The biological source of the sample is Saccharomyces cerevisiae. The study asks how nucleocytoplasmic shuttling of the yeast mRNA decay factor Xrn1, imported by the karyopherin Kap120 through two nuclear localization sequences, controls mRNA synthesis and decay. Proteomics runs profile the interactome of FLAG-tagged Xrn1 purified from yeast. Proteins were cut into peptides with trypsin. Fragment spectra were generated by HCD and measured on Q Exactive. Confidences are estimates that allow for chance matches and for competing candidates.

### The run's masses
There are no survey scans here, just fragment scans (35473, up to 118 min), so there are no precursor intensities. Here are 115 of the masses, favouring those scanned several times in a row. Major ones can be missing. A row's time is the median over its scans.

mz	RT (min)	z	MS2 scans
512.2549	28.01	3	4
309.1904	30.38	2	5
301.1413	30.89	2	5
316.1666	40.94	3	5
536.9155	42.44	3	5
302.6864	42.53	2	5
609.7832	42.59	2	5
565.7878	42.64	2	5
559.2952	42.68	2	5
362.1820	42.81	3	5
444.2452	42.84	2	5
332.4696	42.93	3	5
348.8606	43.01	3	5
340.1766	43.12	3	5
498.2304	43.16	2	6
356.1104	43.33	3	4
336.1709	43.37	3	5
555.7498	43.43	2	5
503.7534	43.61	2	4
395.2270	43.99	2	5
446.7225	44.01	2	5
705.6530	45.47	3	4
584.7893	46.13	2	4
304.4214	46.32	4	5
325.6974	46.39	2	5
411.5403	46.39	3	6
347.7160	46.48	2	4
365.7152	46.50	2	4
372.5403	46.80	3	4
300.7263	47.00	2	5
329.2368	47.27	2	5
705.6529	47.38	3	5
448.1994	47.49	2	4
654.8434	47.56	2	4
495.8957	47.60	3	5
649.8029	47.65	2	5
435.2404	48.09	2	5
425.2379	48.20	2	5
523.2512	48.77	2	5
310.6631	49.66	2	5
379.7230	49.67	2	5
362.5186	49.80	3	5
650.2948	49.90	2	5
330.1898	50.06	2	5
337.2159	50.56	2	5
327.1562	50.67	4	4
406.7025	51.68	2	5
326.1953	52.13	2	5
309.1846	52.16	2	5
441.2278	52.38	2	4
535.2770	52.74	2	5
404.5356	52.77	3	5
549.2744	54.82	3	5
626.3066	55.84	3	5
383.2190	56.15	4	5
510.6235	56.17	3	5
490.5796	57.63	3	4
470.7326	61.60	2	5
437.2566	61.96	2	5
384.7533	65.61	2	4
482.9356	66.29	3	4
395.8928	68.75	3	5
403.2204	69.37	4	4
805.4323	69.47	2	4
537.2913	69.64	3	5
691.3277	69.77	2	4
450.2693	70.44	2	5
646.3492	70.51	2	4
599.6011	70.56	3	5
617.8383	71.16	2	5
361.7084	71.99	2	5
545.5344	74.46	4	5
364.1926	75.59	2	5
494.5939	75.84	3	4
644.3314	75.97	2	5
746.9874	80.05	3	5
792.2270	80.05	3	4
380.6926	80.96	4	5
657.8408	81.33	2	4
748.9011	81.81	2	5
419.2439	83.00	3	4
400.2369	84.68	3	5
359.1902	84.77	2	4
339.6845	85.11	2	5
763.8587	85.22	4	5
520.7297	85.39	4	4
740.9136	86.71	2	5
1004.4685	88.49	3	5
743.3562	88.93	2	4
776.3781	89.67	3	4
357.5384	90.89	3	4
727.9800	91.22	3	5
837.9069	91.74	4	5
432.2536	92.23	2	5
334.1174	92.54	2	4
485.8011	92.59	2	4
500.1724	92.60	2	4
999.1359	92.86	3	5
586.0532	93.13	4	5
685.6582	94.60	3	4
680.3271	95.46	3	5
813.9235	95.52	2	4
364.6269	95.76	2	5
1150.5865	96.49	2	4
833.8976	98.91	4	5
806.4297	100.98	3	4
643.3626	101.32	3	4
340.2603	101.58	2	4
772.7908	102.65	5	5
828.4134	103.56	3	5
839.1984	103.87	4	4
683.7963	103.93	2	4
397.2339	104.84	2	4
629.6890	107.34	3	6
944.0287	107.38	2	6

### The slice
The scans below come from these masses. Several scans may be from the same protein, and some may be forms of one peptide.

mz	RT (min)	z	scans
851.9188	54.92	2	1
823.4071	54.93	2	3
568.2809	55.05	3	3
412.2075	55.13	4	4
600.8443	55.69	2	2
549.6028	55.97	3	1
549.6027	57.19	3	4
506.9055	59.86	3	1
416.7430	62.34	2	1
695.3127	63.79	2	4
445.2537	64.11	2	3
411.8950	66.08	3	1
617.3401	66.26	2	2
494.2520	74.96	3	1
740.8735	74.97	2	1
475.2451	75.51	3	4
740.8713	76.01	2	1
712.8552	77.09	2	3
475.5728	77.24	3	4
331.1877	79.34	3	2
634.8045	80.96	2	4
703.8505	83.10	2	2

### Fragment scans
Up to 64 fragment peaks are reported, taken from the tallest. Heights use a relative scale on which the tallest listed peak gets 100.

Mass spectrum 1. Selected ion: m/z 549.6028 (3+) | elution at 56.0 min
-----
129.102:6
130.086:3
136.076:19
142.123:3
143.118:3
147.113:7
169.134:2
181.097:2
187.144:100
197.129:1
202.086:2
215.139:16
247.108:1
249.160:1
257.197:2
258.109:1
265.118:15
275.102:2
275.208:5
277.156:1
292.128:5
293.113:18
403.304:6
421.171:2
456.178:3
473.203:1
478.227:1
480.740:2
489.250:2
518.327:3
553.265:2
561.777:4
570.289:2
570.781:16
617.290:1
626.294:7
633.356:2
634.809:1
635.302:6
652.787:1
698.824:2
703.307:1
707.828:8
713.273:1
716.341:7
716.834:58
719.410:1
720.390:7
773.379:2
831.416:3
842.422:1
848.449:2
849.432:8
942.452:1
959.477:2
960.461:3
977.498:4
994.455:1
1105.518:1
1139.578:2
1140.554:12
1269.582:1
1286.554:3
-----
Peaks accounted for: 129.10: y1-18; 130.09: y1-17; 136.08: Y immonium; 147.11: y1; 187.14: a2; 197.13: b2-18; 215.14: b2; 249.16: IY-28 internal; 257.20: y2-18; 258.11: QE internal; 265.12: YE-28 internal; 275.10: YE-18 internal; 275.21: y2; 277.16: IY internal; 292.13: YQ internal; 293.11: YE internal; 403.30: y3; 421.17: EYQ internal; 456.18: YEY internal; 478.23: y11^3+; 480.74: y8-17^2+; 489.25: y8^2+; 518.33: y4; 561.78: y9-18^2+; 570.78: y9^2+; 626.29: y10-18^2+; 633.36: y5; 635.30: y10^2+; 707.83: y11-18^2+; 716.83: y11^2+; 720.39: y6; 773.38: y12^2+; 831.42: y7-18; 849.43: y7; 959.48: y8-18; 960.46: y8-17; 977.50: y8; 1140.55: y9
Best candidate: TIYEYQESN(+0.98)DKKK, probability 99%

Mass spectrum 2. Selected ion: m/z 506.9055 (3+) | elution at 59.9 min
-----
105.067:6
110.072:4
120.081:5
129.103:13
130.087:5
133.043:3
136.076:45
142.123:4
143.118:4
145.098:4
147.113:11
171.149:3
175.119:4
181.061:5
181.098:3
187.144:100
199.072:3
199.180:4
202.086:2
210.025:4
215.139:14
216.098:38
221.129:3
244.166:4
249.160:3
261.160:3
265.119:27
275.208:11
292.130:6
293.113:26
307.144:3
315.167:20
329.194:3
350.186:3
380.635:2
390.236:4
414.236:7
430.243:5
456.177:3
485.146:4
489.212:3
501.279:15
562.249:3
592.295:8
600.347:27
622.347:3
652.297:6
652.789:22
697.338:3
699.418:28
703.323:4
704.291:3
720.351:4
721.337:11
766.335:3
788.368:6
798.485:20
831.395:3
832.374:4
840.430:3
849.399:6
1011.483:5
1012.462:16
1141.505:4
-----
Relative to scan 1, this peptide measures about 128.09 Da lighter. Recurring here: scan 1's b2, y1 and y2. Moved by the same mass: scan 1's y4 to 390.24 (y3 here), y6 to 592.30 (y5 here), y7 to 721.34 (y6 here), y8 to 849.40 (y7 here), y9 to 1012.46 (y8 here).
Peaks accounted for: 129.10: y1-18; 130.09: y1-17; 136.08: Y immonium; 147.11: y1; 187.14: a2; 215.14: b2; 265.12: YE-28 internal; 275.21: y2; 292.13: YQ internal; 293.11: YE internal; 390.24: y3; 456.18: YEY internal; 562.25: y9-18^2+; 592.30: y5; 652.30: b5-18; 652.79: y10^2+; 703.32: y6-18; 721.34: y6; 831.40: y7-18; 832.37: y7-17; 849.40: y7; 1012.46: y8; 1141.51: y9
Best candidate: TIYEYQESN(+0.98)DKK, probability 95%

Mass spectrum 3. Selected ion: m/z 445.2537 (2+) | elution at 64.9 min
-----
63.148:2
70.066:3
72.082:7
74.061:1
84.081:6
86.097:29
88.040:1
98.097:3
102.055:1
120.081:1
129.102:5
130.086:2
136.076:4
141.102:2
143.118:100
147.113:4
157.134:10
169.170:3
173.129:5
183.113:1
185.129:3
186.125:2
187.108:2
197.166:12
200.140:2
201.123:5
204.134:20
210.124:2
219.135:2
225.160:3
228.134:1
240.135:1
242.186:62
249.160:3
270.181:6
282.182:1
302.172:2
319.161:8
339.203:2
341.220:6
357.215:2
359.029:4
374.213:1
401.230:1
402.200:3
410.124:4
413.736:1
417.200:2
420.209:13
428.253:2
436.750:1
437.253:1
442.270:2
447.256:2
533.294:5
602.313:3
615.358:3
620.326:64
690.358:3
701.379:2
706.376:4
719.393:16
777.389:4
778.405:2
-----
Peaks accounted for: 72.08: V immonium; 74.06: T immonium; 84.08: K-17 immonium; 86.10: L/I immonium; 88.04: D immonium; 129.10: y1-18; 130.09: y1-17; 143.12: a1; 147.11: y1; 173.13: SL-28 internal; 183.11: SL-18 internal; 186.13: y2-18; 187.11: y2-17; 201.12: SL internal; 204.13: y2; 242.19: a2; 270.18: b2; 302.17: SLT internal; 319.16: y3; 339.20: b3-18; 357.22: b3; 402.20: y4-18; 417.20: SLTD internal; 420.21: y4; 533.29: y5; 602.31: y6-18; 620.33: y6; 701.38: y7-18; 719.39: y7
Best candidate: (+57.02)-LVSLTDGK, probability 85%; another sequence or form, probability 15%

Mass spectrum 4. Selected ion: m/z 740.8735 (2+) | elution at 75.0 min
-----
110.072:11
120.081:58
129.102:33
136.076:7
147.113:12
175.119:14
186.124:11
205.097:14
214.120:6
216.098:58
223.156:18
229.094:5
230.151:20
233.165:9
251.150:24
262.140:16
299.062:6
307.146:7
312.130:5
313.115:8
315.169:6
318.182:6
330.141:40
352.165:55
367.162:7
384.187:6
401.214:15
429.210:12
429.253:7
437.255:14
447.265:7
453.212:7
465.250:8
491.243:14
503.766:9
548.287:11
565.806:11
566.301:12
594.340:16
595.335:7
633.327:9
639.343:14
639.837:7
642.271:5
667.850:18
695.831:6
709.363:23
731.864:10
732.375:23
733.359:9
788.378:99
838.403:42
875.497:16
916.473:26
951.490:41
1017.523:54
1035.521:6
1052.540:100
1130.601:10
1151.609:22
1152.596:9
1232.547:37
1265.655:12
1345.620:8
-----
Peaks accounted for: 120.08: F immonium; 175.12: y1; 186.12: NV-28 internal; 214.12: NV internal; 216.10: b2; 229.09: NN internal; 312.13: b3-18; 313.12: b3-17; 315.17: NVT internal; 330.14: b3; 401.21: a4; 429.21: b4; 429.25: y3-18; 447.27: y3; 594.34: y4; 633.33: y10^2+; 709.36: y5; 731.86: p-18^2+; 838.40: y6; 951.49: y7; 1035.52: y8-17; 1052.54: y8; 1151.61: y9; 1265.66: y10
Best candidate: TNNVTLEDFSK(+57.02)R, probability 75%; another sequence or form, probability 25%

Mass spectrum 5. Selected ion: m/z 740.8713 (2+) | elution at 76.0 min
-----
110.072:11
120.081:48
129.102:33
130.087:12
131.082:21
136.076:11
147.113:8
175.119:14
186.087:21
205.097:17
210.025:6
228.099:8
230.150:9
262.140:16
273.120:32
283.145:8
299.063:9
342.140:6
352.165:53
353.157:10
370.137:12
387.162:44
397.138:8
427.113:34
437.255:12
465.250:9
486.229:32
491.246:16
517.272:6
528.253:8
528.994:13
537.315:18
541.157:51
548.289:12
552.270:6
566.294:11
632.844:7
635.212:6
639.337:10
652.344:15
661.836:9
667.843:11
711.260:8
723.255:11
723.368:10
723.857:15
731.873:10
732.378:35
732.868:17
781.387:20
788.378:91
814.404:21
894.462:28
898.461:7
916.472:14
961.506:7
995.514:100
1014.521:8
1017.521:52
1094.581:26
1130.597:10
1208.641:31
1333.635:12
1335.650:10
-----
Peaks accounted for: 120.08: F immonium; 131.08: a1; 175.12: y1; 273.12: b2; 370.14: b3-17; 387.16: b3; 486.23: b4; 537.32: y4; 652.34: y5; 661.84: y11^2+; 731.87: p-18^2+; 781.39: y6; 894.46: y7; 995.51: y8; 1094.58: y9; 1208.64: y10
Best candidate: (+57.02)-TNNVTLEDFSKR, probability 85%; another sequence or form, probability 15%

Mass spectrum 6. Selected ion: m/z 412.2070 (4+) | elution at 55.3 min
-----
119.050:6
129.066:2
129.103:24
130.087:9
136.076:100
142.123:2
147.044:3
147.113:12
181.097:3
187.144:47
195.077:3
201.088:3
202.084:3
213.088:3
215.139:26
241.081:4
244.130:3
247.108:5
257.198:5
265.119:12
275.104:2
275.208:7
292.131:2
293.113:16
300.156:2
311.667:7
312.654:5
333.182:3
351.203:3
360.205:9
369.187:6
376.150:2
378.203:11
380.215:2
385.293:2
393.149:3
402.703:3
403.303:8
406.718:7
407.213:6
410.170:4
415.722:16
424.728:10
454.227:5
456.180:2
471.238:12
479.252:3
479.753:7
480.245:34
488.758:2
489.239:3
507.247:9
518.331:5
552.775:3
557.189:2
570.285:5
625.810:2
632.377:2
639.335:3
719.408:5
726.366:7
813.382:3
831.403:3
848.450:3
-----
Relative to scan 1, this peptide measures about 0.99 Da lighter. The peaks in common include that scan's b2, y1, y2, y3 and y4. Moved by the same mass, divided by the ion's charge: scan 1's y5 to 632.38, y6 to 719.41, y7 to 848.45, y8^2+ to 488.76, y9^2+ to 570.29.
Peaks accounted for: 129.10: y1-18; 130.09: y1-17; 136.08: Y immonium; 147.11: y1; 187.14: a2; 202.08: SN internal; 215.14: b2; 244.13: DK internal; 257.20: y2-18; 265.12: YE-28 internal; 275.10: YE-18 internal; 275.21: y2; 292.13: YQ internal; 293.11: YE internal; 351.20: y6-18^2+; 360.21: y6^2+; 378.20: b3; 385.29: y3-18; 403.30: y3; 415.72: y7-18^2+; 424.73: y7^2+; 456.18: YEY internal; 479.25: a4; 479.75: y8-18^2+; 480.25: y8-17^2+; 488.76: y8^2+; 489.24: b4-18; 507.25: b4; 518.33: y4; 570.29: y9^2+; 625.81: y10-18^2+; 632.38: y5; 719.41: y6; 848.45: y7
Best candidate: TIYEYQESNDKKK, probability 99%

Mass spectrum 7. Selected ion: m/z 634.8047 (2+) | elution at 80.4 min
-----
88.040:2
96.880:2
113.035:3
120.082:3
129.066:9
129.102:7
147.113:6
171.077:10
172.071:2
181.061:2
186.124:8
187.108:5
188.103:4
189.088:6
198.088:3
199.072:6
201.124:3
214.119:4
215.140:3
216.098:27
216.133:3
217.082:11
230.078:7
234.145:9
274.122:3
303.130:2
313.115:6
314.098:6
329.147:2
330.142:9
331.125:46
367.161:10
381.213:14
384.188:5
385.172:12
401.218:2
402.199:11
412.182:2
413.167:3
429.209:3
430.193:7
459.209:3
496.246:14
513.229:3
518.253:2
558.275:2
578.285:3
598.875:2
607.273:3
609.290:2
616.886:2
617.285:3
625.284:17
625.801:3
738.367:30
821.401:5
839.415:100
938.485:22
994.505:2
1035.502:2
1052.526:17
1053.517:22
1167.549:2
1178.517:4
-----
Peaks accounted for: 88.04: D immonium; 120.08: F immonium; 129.10: y1-18; 147.11: y1; 188.10: a2; 198.09: b2-18; 199.07: b2-17; 201.12: VT internal; 215.14: TL internal; 216.10: b2; 216.13: y2-18; 230.08: NN(+0.98) internal; 234.15: y2; 303.13: a3; 313.12: b3-18; 314.10: b3-17; 329.15: NN(+0.98)V internal; 331.13: b3; 381.21: y3; 402.20: a4; 412.18: b4-18; 413.17: b4-17; 430.19: b4; 459.21: TLED internal; 496.25: y4; 513.23: b5-18; 518.25: y9-18^2+; 607.27: y5-18; 625.28: y5; 625.80: p-18^2+; 738.37: y6; 821.40: y7-18; 839.42: y7; 938.49: y8; 1035.50: y9-18; 1053.52: y9; 1167.55: y10
Best candidate: TNN(+0.98)VTLEDFSK, probability 85%; TN(+0.98)NVTLEDFSK, probability 10%
The peaks do not settle the modification site.

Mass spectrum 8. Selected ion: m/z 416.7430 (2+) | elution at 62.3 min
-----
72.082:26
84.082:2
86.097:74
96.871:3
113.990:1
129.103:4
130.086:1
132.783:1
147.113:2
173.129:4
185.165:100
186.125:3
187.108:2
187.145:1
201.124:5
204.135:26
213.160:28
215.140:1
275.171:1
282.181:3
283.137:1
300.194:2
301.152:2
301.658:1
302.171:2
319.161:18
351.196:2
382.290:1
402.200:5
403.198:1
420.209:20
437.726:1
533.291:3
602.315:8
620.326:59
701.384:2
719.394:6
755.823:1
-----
Against scan 3, this peptide measures about 57.02 Da lighter. Recurring here: that scan's y1, y2, y3, y4, y5, y6 and y7. Shifted by that mass: scan 3's b2 to 213.16, b3 to 300.19.
Peaks accounted for: 72.08: V immonium; 84.08: K-17 immonium; 86.10: L/I immonium; 129.10: y1-18; 130.09: y1-17; 147.11: y1; 173.13: SL-28 internal; 185.17: a2; 186.13: y2-18; 187.11: y2-17; 187.15: LT-28 internal; 201.12: SL internal; 204.14: y2; 213.16: b2; 215.14: LT internal; 282.18: b3-18; 300.19: b3; 301.15: y3-18; 301.66: y6-18^2+; 302.17: SLT internal; 319.16: y3; 351.20: y7-18^2+; 402.20: y4-18; 420.21: y4; 533.29: y5; 602.32: y6-18; 620.33: y6; 701.38: y7-18; 719.39: y7
Best candidate: LVSLTDGK, probability 99%

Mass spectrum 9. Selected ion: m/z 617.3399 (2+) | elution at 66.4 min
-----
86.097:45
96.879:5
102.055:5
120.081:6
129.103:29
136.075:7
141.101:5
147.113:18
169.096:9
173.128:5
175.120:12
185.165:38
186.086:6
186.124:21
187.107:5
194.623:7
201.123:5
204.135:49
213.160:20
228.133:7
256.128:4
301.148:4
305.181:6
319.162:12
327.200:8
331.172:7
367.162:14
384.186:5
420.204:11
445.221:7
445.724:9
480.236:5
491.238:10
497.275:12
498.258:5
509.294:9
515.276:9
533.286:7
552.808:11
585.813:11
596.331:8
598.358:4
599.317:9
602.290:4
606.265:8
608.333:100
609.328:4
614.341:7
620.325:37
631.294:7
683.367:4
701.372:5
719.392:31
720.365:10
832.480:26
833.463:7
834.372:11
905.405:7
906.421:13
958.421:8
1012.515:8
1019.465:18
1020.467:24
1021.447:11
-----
Peaks accounted for: none
Best candidate: unassigned

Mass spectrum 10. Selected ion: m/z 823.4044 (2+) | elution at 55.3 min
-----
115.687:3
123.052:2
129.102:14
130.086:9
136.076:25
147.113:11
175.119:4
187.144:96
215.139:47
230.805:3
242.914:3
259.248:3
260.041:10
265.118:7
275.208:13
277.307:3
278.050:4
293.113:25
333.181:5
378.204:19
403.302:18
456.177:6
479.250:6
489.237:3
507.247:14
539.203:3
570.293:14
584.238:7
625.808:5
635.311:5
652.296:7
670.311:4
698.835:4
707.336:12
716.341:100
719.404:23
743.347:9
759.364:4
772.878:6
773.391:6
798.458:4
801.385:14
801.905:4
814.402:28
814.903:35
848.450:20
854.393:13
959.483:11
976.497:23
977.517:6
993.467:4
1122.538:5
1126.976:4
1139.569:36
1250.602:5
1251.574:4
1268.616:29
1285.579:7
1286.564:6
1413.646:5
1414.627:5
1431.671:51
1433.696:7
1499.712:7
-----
The same neutral mass as scan 6, at another charge and at about the same time. Shared peaks include that scan's b3, b4, y1, y2, y3, y6, y7 and y9^2+.
Peaks accounted for: 129.10: y1-18; 130.09: y1-17; 136.08: Y immonium; 147.11: y1; 187.14: a2; 215.14: b2; 265.12: YE-28 internal; 275.21: y2; 293.11: YE internal; 378.20: b3; 403.30: y3; 456.18: YEY internal; 479.25: a4; 489.24: b4-18; 507.25: b4; 570.29: y9^2+; 584.24: YEYQ internal; 625.81: y10-18^2+; 652.30: b5-18; 670.31: b5; 707.34: y11-18^2+; 716.34: y11^2+; 719.40: y6; 772.88: y12^2+; 814.40: p-18^2+; 814.90: p-17^2+; 848.45: y7; 959.48: y8-17; 976.50: y8; 1122.54: y9-17; 1139.57: y9; 1250.60: y10-18; 1251.57: y10-17; 1268.62: y10; 1413.65: y11-18; 1414.63: y11-17; 1431.67: y11; 1499.71: b12
Best candidate: TIYEYQESNDKKK, probability 99%

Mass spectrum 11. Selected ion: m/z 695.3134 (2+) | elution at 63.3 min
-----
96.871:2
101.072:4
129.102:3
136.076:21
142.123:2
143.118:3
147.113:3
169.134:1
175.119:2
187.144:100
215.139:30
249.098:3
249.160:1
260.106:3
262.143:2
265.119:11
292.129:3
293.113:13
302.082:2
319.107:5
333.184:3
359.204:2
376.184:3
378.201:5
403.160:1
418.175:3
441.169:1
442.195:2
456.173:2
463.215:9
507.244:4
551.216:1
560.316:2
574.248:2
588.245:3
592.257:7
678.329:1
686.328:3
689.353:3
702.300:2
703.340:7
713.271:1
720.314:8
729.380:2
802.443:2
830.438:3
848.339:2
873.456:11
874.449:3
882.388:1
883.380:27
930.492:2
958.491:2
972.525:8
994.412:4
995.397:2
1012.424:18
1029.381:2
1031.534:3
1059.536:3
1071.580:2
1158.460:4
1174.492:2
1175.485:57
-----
Relative to scan 10, this peptide measures about 256.18 Da lighter. The peaks in common include that scan's b2, b3, b4 and y1. Shifted by that mass, divided by the ion's charge: scan 10's y6 to 463.22 (y4 here), y7 to 592.26 (y5 here), y8 to 720.31 (y6 here), y9 to 883.38 (y7 here), y9^2+ to 442.20 (y7^2+ here).
Peaks accounted for: 101.07: Q immonium; 129.10: y1-18; 136.08: Y immonium; 147.11: y1; 187.14: a2; 215.14: b2; 262.14: y2; 265.12: YE-28 internal; 292.13: YQ internal; 293.11: YE internal; 376.18: y3; 378.20: b3; 442.20: y7^2+; 463.22: y4; 507.24: b4; 574.25: y5-18; 588.25: y9^2+; 592.26: y5; 702.30: y6-18; 720.31: y6; 883.38: y7; 994.41: y8-18; 995.40: y8-17; 1012.42: y8; 1158.46: y9-17; 1175.49: y9
Best candidate: TIYEYQESNDK, probability 99%

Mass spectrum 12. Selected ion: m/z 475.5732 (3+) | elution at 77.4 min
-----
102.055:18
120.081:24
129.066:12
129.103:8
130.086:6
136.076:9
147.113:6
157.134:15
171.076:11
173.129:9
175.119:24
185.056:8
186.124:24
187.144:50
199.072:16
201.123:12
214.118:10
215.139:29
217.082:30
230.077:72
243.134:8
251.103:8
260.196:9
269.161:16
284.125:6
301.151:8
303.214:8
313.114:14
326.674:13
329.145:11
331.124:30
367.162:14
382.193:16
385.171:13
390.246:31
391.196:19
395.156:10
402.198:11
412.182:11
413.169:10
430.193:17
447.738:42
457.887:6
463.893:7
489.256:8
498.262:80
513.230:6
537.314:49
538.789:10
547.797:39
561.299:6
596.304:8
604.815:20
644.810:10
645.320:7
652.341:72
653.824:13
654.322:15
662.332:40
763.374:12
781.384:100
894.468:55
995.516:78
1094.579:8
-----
Relative to scan 5, the neutral mass is about 56.03 Da lighter. Shared peaks include scan 5's y1, y4, y5, y6, y7, y8 and y9. Moved by the same mass: scan 5's b2 to 217.08, b3 to 331.12, b4 to 430.19.
Peaks accounted for: 102.06: E immonium; 120.08: F immonium; 173.13: VT-28 internal; 175.12: y1; 186.12: NV-28 internal; 187.14: TL-28 internal; 199.07: b2-18; 201.12: VT internal; 214.12: NV internal; 215.14: TL internal; 217.08: b2; 230.08: N(+0.98)N internal; 243.13: LE internal; 269.16: y4^2+; 303.21: y2; 313.11: b3-18; 326.67: y5^2+; 329.15: N(+0.98)NV internal; 331.12: b3; 382.19: y6-18^2+; 390.25: y3; 391.20: y6^2+; 402.20: a4; 412.18: b4-18; 413.17: b4-17; 430.19: b4; 447.74: y7^2+; 489.26: y8-18^2+; 498.26: y8^2+; 513.23: b5-18; 537.31: y4; 538.79: y9-18^2+; 547.80: y9^2+; 596.30: y10-17^2+; 604.82: y10^2+; 652.34: y5; 653.82: y11-17^2+; 654.32: y11-17^2+ isotope; 662.33: y11^2+; 763.37: y6-18; 781.38: y6; 894.47: y7; 995.52: y8; 1094.58: y9
Best candidate: TN(+0.98)NVTLEDFSKR, probability 99%

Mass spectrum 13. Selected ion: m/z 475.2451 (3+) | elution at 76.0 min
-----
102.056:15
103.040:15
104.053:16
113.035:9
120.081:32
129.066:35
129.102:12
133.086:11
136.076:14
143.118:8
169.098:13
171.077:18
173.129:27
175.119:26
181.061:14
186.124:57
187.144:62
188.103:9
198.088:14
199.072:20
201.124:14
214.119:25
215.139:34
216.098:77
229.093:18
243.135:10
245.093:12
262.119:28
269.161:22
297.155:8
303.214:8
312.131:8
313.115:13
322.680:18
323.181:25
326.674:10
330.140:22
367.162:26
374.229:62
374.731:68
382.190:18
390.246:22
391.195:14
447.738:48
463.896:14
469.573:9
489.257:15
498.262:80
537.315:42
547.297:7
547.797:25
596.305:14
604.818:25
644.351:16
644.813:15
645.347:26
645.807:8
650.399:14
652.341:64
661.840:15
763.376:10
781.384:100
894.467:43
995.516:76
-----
Compared with scan 5, the neutral mass is about 57.01 Da lighter. Recurring here: scan 5's y1, y4, y5, y6, y7, y8 and y11^2+. Moved by the same mass: that scan's b2 to 216.10, b3 to 330.14.
Peaks accounted for: 102.06: E immonium; 120.08: F immonium; 173.13: VT-28 internal; 175.12: y1; 186.12: NV-28 internal; 187.14: TL-28 internal; 188.10: a2; 198.09: b2-18; 199.07: b2-17; 201.12: VT internal; 214.12: NV internal; 215.14: TL internal; 216.10: b2; 229.09: NN internal; 243.14: LE internal; 269.16: y4^2+; 303.21: y2; 312.13: b3-18; 313.12: b3-17; 326.67: y5^2+; 330.14: b3; 382.19: y6-18^2+; 390.25: y3; 391.20: y6^2+; 447.74: y7^2+; 469.57: p-17^3+; 489.26: y8-18^2+; 498.26: y8^2+; 537.32: y4; 547.80: y9^2+; 596.31: y10-17^2+; 604.82: y10^2+; 652.34: y5; 661.84: y11^2+; 763.38: y6-18; 781.38: y6; 894.47: y7; 995.52: y8
Best candidate: TNNVTLEDFSKR, probability 99%

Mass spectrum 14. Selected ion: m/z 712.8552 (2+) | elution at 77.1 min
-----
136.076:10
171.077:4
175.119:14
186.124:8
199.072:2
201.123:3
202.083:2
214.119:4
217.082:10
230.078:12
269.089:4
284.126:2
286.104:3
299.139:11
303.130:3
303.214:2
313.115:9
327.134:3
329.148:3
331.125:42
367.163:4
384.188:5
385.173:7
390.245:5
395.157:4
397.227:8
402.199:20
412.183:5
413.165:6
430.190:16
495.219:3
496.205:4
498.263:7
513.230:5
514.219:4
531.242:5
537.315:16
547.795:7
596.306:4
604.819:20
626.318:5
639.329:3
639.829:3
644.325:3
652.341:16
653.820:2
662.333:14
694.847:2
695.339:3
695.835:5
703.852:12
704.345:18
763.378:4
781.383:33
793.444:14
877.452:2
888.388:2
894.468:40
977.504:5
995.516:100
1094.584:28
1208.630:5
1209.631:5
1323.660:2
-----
The same neutral mass as scan 12, at another charge and at about the same time. Shared peaks include scan 12's y6, y7, y8, y8^2+, y9, y9^2+, y10^2+ and y11^2+.
Peaks accounted for: 175.12: y1; 186.12: NV-28 internal; 199.07: b2-18; 201.12: VT internal; 202.08: N(+0.98)N-28 internal; 214.12: NV internal; 217.08: b2; 230.08: N(+0.98)N internal; 303.13: a3; 303.21: y2; 313.12: b3-18; 329.15: N(+0.98)NV internal; 331.13: b3; 390.25: y3; 402.20: a4; 412.18: b4-18; 413.17: b4-17; 430.19: b4; 498.26: y8^2+; 513.23: b5-18; 514.22: b5-17; 531.24: b5; 537.32: y4; 547.80: y9^2+; 596.31: y10-17^2+; 604.82: y10^2+; 626.32: b6-18; 644.33: b6; 652.34: y5; 653.82: y11-17^2+; 662.33: y11^2+; 703.85: p-18^2+; 704.35: p-17^2+; 763.38: y6-18; 781.38: y6; 888.39: b8; 894.47: y7; 977.50: y8-18; 995.52: y8; 1094.58: y9; 1208.63: y10; 1209.63: y10 isotope; 1323.66: y11
Best candidate: TN(+0.98)NVTLEDFSKR, probability 99%

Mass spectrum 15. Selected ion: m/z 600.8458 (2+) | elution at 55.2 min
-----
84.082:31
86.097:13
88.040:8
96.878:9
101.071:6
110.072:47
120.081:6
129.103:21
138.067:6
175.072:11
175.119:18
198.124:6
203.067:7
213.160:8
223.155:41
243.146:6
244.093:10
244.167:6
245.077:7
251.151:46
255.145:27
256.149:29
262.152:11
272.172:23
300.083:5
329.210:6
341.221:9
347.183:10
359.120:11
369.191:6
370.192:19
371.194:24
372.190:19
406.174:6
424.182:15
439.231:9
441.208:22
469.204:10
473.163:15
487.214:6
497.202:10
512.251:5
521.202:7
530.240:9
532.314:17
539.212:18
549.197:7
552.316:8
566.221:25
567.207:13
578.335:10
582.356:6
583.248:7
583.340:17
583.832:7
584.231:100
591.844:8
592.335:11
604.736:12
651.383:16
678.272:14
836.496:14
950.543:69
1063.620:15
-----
Peaks accounted for: 86.10: L/I immonium; 110.07: H immonium; 175.12: y1; 223.16: a2; 251.15: b2; 347.18: b3-18; 439.23: y3; 532.31: y8^2+; 552.32: y4; 591.84: p-18^2+; 592.34: p-17^2+; 651.38: y5; 836.50: y6; 950.54: y7; 1063.62: y8
Best candidate: HLNK(+57.02)VIYTR, probability 90%

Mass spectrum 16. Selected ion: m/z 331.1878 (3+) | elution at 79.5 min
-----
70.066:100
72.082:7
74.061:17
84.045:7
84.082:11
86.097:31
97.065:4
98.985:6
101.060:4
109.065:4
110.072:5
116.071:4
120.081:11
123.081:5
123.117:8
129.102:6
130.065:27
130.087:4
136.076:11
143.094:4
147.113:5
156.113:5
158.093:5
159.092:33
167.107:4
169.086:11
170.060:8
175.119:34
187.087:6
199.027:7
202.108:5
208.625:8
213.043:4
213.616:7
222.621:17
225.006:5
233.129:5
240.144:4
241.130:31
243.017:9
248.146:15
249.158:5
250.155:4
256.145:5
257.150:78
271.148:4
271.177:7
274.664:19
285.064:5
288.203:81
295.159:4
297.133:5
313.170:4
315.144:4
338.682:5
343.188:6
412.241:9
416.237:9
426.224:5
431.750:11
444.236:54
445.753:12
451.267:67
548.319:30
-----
Peaks accounted for: 70.07: P immonium; 74.06: a1; 86.10: L/I immonium; 136.08: Y immonium; 158.09: y1-17; 159.09: W immonium; 175.12: y1; 213.62: b3-18^2+; 222.62: b3^2+; 240.14: b2-18; 241.13: b2-17; 271.15: b4^2+; 271.18: y2-17; 274.66: y4^2+; 288.20: y2; 343.19: RW internal; 416.24: a3; 426.22: b3-18; 444.24: b3; 445.75: y6^2+; 451.27: y3; 548.32: y4
Best candidate: TRWPYLR, probability 98%

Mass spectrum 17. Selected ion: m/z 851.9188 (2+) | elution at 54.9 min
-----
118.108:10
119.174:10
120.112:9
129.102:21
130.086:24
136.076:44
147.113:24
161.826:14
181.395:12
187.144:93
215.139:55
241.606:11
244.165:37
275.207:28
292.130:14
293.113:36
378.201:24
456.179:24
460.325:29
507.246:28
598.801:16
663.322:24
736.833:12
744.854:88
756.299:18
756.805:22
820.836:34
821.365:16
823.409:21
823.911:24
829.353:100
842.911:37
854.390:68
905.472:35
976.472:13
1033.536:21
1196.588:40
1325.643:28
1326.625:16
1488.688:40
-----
Compared with scan 6, this peptide measures about 57.02 Da heavier. Recurring here: that scan's b2, b3, b4, y1 and y2. Shifted by that mass, divided by the ion's charge: that scan's y3 to 460.33, y7 to 905.47, y9^2+ to 598.80.
Peaks accounted for: 129.10: y1-18; 130.09: y1-17; 136.08: Y immonium; 147.11: y1; 187.14: a2; 215.14: b2; 275.21: y2; 292.13: YQ internal; 293.11: YE internal; 378.20: b3; 456.18: YEY internal; 460.33: y3; 507.25: b4; 598.80: y9^2+; 663.32: y10^2+; 744.85: y11^2+; 842.91: p-18^2+; 905.47: y7; 1033.54: y8; 1196.59: y9; 1325.64: y10; 1488.69: y11
Best candidate: TIYEYQESNDK(+57.02)KK, probability 70%; another sequence or form, probability 30%

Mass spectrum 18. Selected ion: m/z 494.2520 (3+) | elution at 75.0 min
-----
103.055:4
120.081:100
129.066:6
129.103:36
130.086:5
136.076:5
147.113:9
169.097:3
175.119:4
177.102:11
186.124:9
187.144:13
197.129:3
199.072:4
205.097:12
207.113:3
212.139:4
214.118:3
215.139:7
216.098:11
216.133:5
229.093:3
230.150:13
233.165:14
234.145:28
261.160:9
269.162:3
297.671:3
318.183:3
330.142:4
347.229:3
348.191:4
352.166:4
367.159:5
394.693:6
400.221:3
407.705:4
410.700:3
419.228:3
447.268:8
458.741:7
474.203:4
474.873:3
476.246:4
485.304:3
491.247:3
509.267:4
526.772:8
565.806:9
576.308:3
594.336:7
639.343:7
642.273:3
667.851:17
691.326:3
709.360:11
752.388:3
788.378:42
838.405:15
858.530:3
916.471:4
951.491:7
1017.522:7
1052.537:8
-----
Relative to scan 13, the neutral mass is about 57.02 Da heavier. Shared peaks include scan 13's b2, b3 and y1. Moved by the same mass, divided by the ion's charge: that scan's y3 to 447.27, y4 to 594.34, y4^2+ to 297.67, y5 to 709.36, y6 to 838.41.
Peaks accounted for: 120.08: F immonium; 175.12: y1; 199.07: b2-17; 216.10: b2; 297.67: y4^2+; 330.14: b3; 410.70: y6-18^2+; 447.27: y3; 476.25: y7^2+; 526.77: y8^2+; 576.31: y9^2+; 594.34: y4; 709.36: y5; 838.41: y6; 951.49: y7; 1052.54: y8
Best candidate: TNNVTLEDFSK(+57.02)R, probability 75%; another sequence or form, probability 25%

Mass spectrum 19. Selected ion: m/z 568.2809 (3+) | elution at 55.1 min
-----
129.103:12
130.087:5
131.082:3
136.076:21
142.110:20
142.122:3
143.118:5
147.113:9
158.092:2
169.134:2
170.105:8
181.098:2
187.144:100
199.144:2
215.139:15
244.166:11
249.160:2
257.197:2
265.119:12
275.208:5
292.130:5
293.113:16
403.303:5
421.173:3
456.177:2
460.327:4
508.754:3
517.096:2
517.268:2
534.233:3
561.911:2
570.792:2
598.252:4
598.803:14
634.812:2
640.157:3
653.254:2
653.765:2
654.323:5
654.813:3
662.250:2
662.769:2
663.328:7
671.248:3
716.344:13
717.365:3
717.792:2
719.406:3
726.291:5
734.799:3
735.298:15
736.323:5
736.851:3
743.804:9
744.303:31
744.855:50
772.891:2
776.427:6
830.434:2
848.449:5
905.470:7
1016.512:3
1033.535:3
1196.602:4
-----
Peaks accounted for: 129.10: y1-18; 130.09: y1-17; 136.08: Y immonium; 147.11: y1; 187.14: a2; 215.14: b2; 257.20: y2-18; 265.12: YE-28 internal; 275.21: y2; 292.13: YQ internal; 293.11: YE internal; 403.30: y3; 421.17: EYQ internal; 456.18: YEY internal; 508.75: y8-17^2+; 517.27: y8^2+; 598.80: y9^2+; 654.81: y10-17^2+; 744.86: y11^2+; 776.43: y6; 905.47: y7; 1016.51: y8-17; 1033.54: y8; 1196.60: y9
Best candidate: TIYEYQESND(+57.02)KKK, probability 35%; TIYEYQESNDK(+57.02)KK, probability 30%; TIYEYQE(+57.02)SNDKKK, probability 10%; another sequence or form, probability 25%
The peaks do not settle the modification site.

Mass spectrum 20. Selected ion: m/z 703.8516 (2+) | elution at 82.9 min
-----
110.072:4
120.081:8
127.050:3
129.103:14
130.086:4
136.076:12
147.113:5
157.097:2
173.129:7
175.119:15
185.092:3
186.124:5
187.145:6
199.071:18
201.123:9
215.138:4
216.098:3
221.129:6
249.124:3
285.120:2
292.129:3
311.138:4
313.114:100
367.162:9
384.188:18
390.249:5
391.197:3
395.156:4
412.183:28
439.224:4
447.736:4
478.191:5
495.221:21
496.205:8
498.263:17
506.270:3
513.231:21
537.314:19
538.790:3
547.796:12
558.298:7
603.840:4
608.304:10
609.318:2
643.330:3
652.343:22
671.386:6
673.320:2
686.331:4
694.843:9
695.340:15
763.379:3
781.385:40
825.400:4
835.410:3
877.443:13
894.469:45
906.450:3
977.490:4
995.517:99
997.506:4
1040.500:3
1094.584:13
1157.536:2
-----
Peaks accounted for: 120.08: F immonium; 173.13: VT-28 internal; 175.12: y1; 187.15: TL-28 internal; 199.07: b2-17; 201.12: VT internal; 215.14: TL internal; 216.10: b2; 285.12: a3; 311.14: NN(-17.03)V internal; 313.11: b3; 384.19: a4; 390.25: y3; 391.20: y6^2+; 395.16: b4-17; 412.18: b4; 439.22: y7-17^2+; 447.74: y7^2+; 495.22: b5-18; 496.21: b5-17; 498.26: y8^2+; 513.23: b5; 537.31: y4; 538.79: y9-18^2+; 547.80: y9^2+; 608.30: b6-18; 652.34: y5; 694.84: p-18^2+; 695.34: p-17^2+; 763.38: y6-18; 781.39: y6; 877.44: y7-17; 894.47: y7; 995.52: y8; 1094.58: y9
Best candidate: TNN(-17.03)VTLEDFSKR, probability 45%; TN(-17.03)NVTLEDFSKR, probability 25%; another sequence or form, probability 30%
The peaks do not settle the modification site.

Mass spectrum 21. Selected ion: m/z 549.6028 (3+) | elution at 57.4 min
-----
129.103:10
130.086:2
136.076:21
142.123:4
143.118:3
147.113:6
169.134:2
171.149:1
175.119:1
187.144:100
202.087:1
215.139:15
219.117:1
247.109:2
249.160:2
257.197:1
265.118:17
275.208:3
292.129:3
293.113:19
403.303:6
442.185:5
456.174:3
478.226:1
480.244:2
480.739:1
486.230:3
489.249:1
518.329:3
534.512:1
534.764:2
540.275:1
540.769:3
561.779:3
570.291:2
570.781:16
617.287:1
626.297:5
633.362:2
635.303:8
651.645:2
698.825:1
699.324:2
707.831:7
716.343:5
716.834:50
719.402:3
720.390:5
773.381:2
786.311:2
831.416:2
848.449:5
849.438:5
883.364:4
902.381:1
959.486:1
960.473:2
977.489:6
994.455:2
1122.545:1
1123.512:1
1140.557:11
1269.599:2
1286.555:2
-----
The same precursor as scan 1. Shared peaks include that scan's y8, y8^2+, y9, y9^2+, y10^2+, y11^2+, y11^3+ and y12^2+.
Peaks accounted for: 129.10: y1-18; 130.09: y1-17; 136.08: Y immonium; 147.11: y1; 187.14: a2; 215.14: b2; 257.20: y2-18; 265.12: YE-28 internal; 275.21: y2; 292.13: YQ internal; 293.11: YE internal; 403.30: y3; 456.17: YEY internal; 478.23: y11^3+; 480.24: y8-18^2+; 480.74: y8-17^2+; 489.25: y8^2+; 518.33: y4; 561.78: y9-18^2+; 570.78: y9^2+; 626.30: y10-18^2+; 633.36: y5; 635.30: y10^2+; 707.83: y11-18^2+; 716.83: y11^2+; 720.39: y6; 773.38: y12^2+; 831.42: y7-18; 849.44: y7; 959.49: y8-18; 960.47: y8-17; 977.49: y8; 1122.55: y9-18; 1140.56: y9; 1269.60: y10
Best candidate: TIYEYQESN(+0.98)DKKK, probability 98%

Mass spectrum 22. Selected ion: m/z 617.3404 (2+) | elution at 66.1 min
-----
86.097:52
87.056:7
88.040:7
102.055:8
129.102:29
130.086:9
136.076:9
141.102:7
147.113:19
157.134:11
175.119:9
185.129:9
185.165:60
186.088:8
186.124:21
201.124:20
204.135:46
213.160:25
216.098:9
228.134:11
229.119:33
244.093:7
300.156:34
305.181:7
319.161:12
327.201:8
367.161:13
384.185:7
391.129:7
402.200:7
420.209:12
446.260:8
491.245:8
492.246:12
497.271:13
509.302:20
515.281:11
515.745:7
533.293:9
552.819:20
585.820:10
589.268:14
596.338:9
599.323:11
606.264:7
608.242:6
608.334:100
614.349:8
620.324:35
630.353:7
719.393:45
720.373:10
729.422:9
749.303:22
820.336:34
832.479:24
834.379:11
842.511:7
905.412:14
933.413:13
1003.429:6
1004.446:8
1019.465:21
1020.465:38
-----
Compared with scan 3, the neutral mass is about 344.17 Da heavier. The peaks in common include scan 3's y1, y2, y3, y4, y5, y6 and y7. Shifted by that mass: scan 3's b2 to 614.35 (b5 here).
Peaks accounted for: 86.10: L/I immonium; 88.04: D immonium; 102.06: a1; 129.10: y1-18; 130.09: y1-17; 147.11: y1; 185.17: LV-28 internal; 186.12: y2-18; 201.12: SL internal; 204.14: y2; 213.16: LV internal; 319.16: y3; 384.19: b3-18; 402.20: b3; 420.21: y4; 497.27: b4-18; 509.30: y9^2+; 515.28: b4; 533.29: y5; 552.82: y10^2+; 596.34: b5-18; 608.33: p-18^2+; 614.35: b5; 620.32: y6; 719.39: y7; 832.48: y8
Best candidate: ESK(+57.02)LVSLTDGK, probability 75%; another sequence or form, probability 25%

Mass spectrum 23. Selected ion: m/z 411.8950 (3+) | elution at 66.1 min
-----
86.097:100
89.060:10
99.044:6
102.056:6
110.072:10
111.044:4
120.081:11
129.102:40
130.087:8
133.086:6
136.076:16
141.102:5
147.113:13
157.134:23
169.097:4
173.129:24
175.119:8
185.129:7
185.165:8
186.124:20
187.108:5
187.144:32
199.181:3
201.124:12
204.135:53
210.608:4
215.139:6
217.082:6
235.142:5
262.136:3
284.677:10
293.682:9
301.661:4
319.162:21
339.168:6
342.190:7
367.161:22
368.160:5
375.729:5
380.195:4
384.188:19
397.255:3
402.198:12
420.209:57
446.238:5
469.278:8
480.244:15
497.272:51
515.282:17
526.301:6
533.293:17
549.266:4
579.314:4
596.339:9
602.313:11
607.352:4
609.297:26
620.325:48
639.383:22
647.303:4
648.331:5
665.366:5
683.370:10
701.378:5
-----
Compared with scan 3, the neutral mass is about 344.17 Da heavier. Shared peaks include scan 3's y1, y2, y3, y4, y5 and y6. Moved by the same mass: scan 3's b3 to 701.38 (b6 here).
Peaks accounted for: 86.10: L/I immonium; 102.06: a1; 129.10: y1-18; 130.09: y1-17; 147.11: y1; 173.13: SL-28 internal; 186.12: y2-18; 187.11: y2-17; 187.14: LT-28 internal; 201.12: SL internal; 204.14: y2; 210.61: y4^2+; 215.14: LT internal; 217.08: b2; 301.66: y6-18^2+; 319.16: y3; 342.19: b6-18^2+; 384.19: b3-18; 402.20: b3; 420.21: y4; 497.27: b4-18; 515.28: b4; 533.29: y5; 596.34: b5-18; 602.31: y6-18; 620.33: y6; 683.37: b6-18; 701.38: b6
Best candidate: ESK(+57.02)LVSLTDGK, probability 60%; (+57.02)-ESKLVSLTDGK, probability 10%; another sequence or form, probability 30%
The peaks do not settle the modification site.

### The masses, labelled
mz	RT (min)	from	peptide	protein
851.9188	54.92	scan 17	TIYEYQESNDK(+57.02)KK (uncertain)	XRN1, if the peptide is right
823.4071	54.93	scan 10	TIYEYQESNDKKK	XRN1
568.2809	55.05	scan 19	TIYEYQESND(+57.02)KKK (only a guess)	XRN1, if the peptide is right
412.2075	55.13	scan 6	TIYEYQESNDKKK	XRN1
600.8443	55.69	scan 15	HLNK(+57.02)VIYTR	XRN1
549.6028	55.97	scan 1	TIYEYQESN(+0.98)DKKK	XRN1
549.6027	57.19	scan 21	TIYEYQESN(+0.98)DKKK	XRN1
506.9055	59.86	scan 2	TIYEYQESN(+0.98)DKK	XRN1
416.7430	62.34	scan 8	LVSLTDGK	XRN1
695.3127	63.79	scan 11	TIYEYQESNDK	XRN1
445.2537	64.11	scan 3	(+57.02)-LVSLTDGK	XRN1
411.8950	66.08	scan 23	ESK(+57.02)LVSLTDGK (uncertain)	XRN1, if the peptide is right
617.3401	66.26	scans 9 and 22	ESK(+57.02)LVSLTDGK (uncertain)	XRN1, if the peptide is right
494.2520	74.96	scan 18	TNNVTLEDFSK(+57.02)R (uncertain)	XRN1, if the peptide is right
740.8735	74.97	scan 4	TNNVTLEDFSK(+57.02)R (uncertain)	XRN1, if the peptide is right
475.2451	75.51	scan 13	TNNVTLEDFSKR	XRN1
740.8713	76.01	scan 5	(+57.02)-TNNVTLEDFSKR	XRN1
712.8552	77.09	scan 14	TN(+0.98)NVTLEDFSKR	XRN1
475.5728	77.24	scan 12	TN(+0.98)NVTLEDFSKR	XRN1
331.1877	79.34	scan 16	TRWPYLR	XRN1
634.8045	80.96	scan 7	TNN(+0.98)VTLEDFSK (site uncertain)	XRN1
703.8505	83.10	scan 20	TNN(-17.03)VTLEDFSKR (only a guess)	XRN1, if the peptide is right

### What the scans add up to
- Scans 1, 2, 3, 5, 6, 7, 8, 10, 11, 12, 13, 14, 15, 16 and 21: 8 peptides of 5'-3' exoribonuclease 1 (XRN1, P22147). These scans cover residues 777-802 and 806-826 of its 1528 residues. Scans 4, 17, 18, 19, 20, 22 and 23 may belong here too.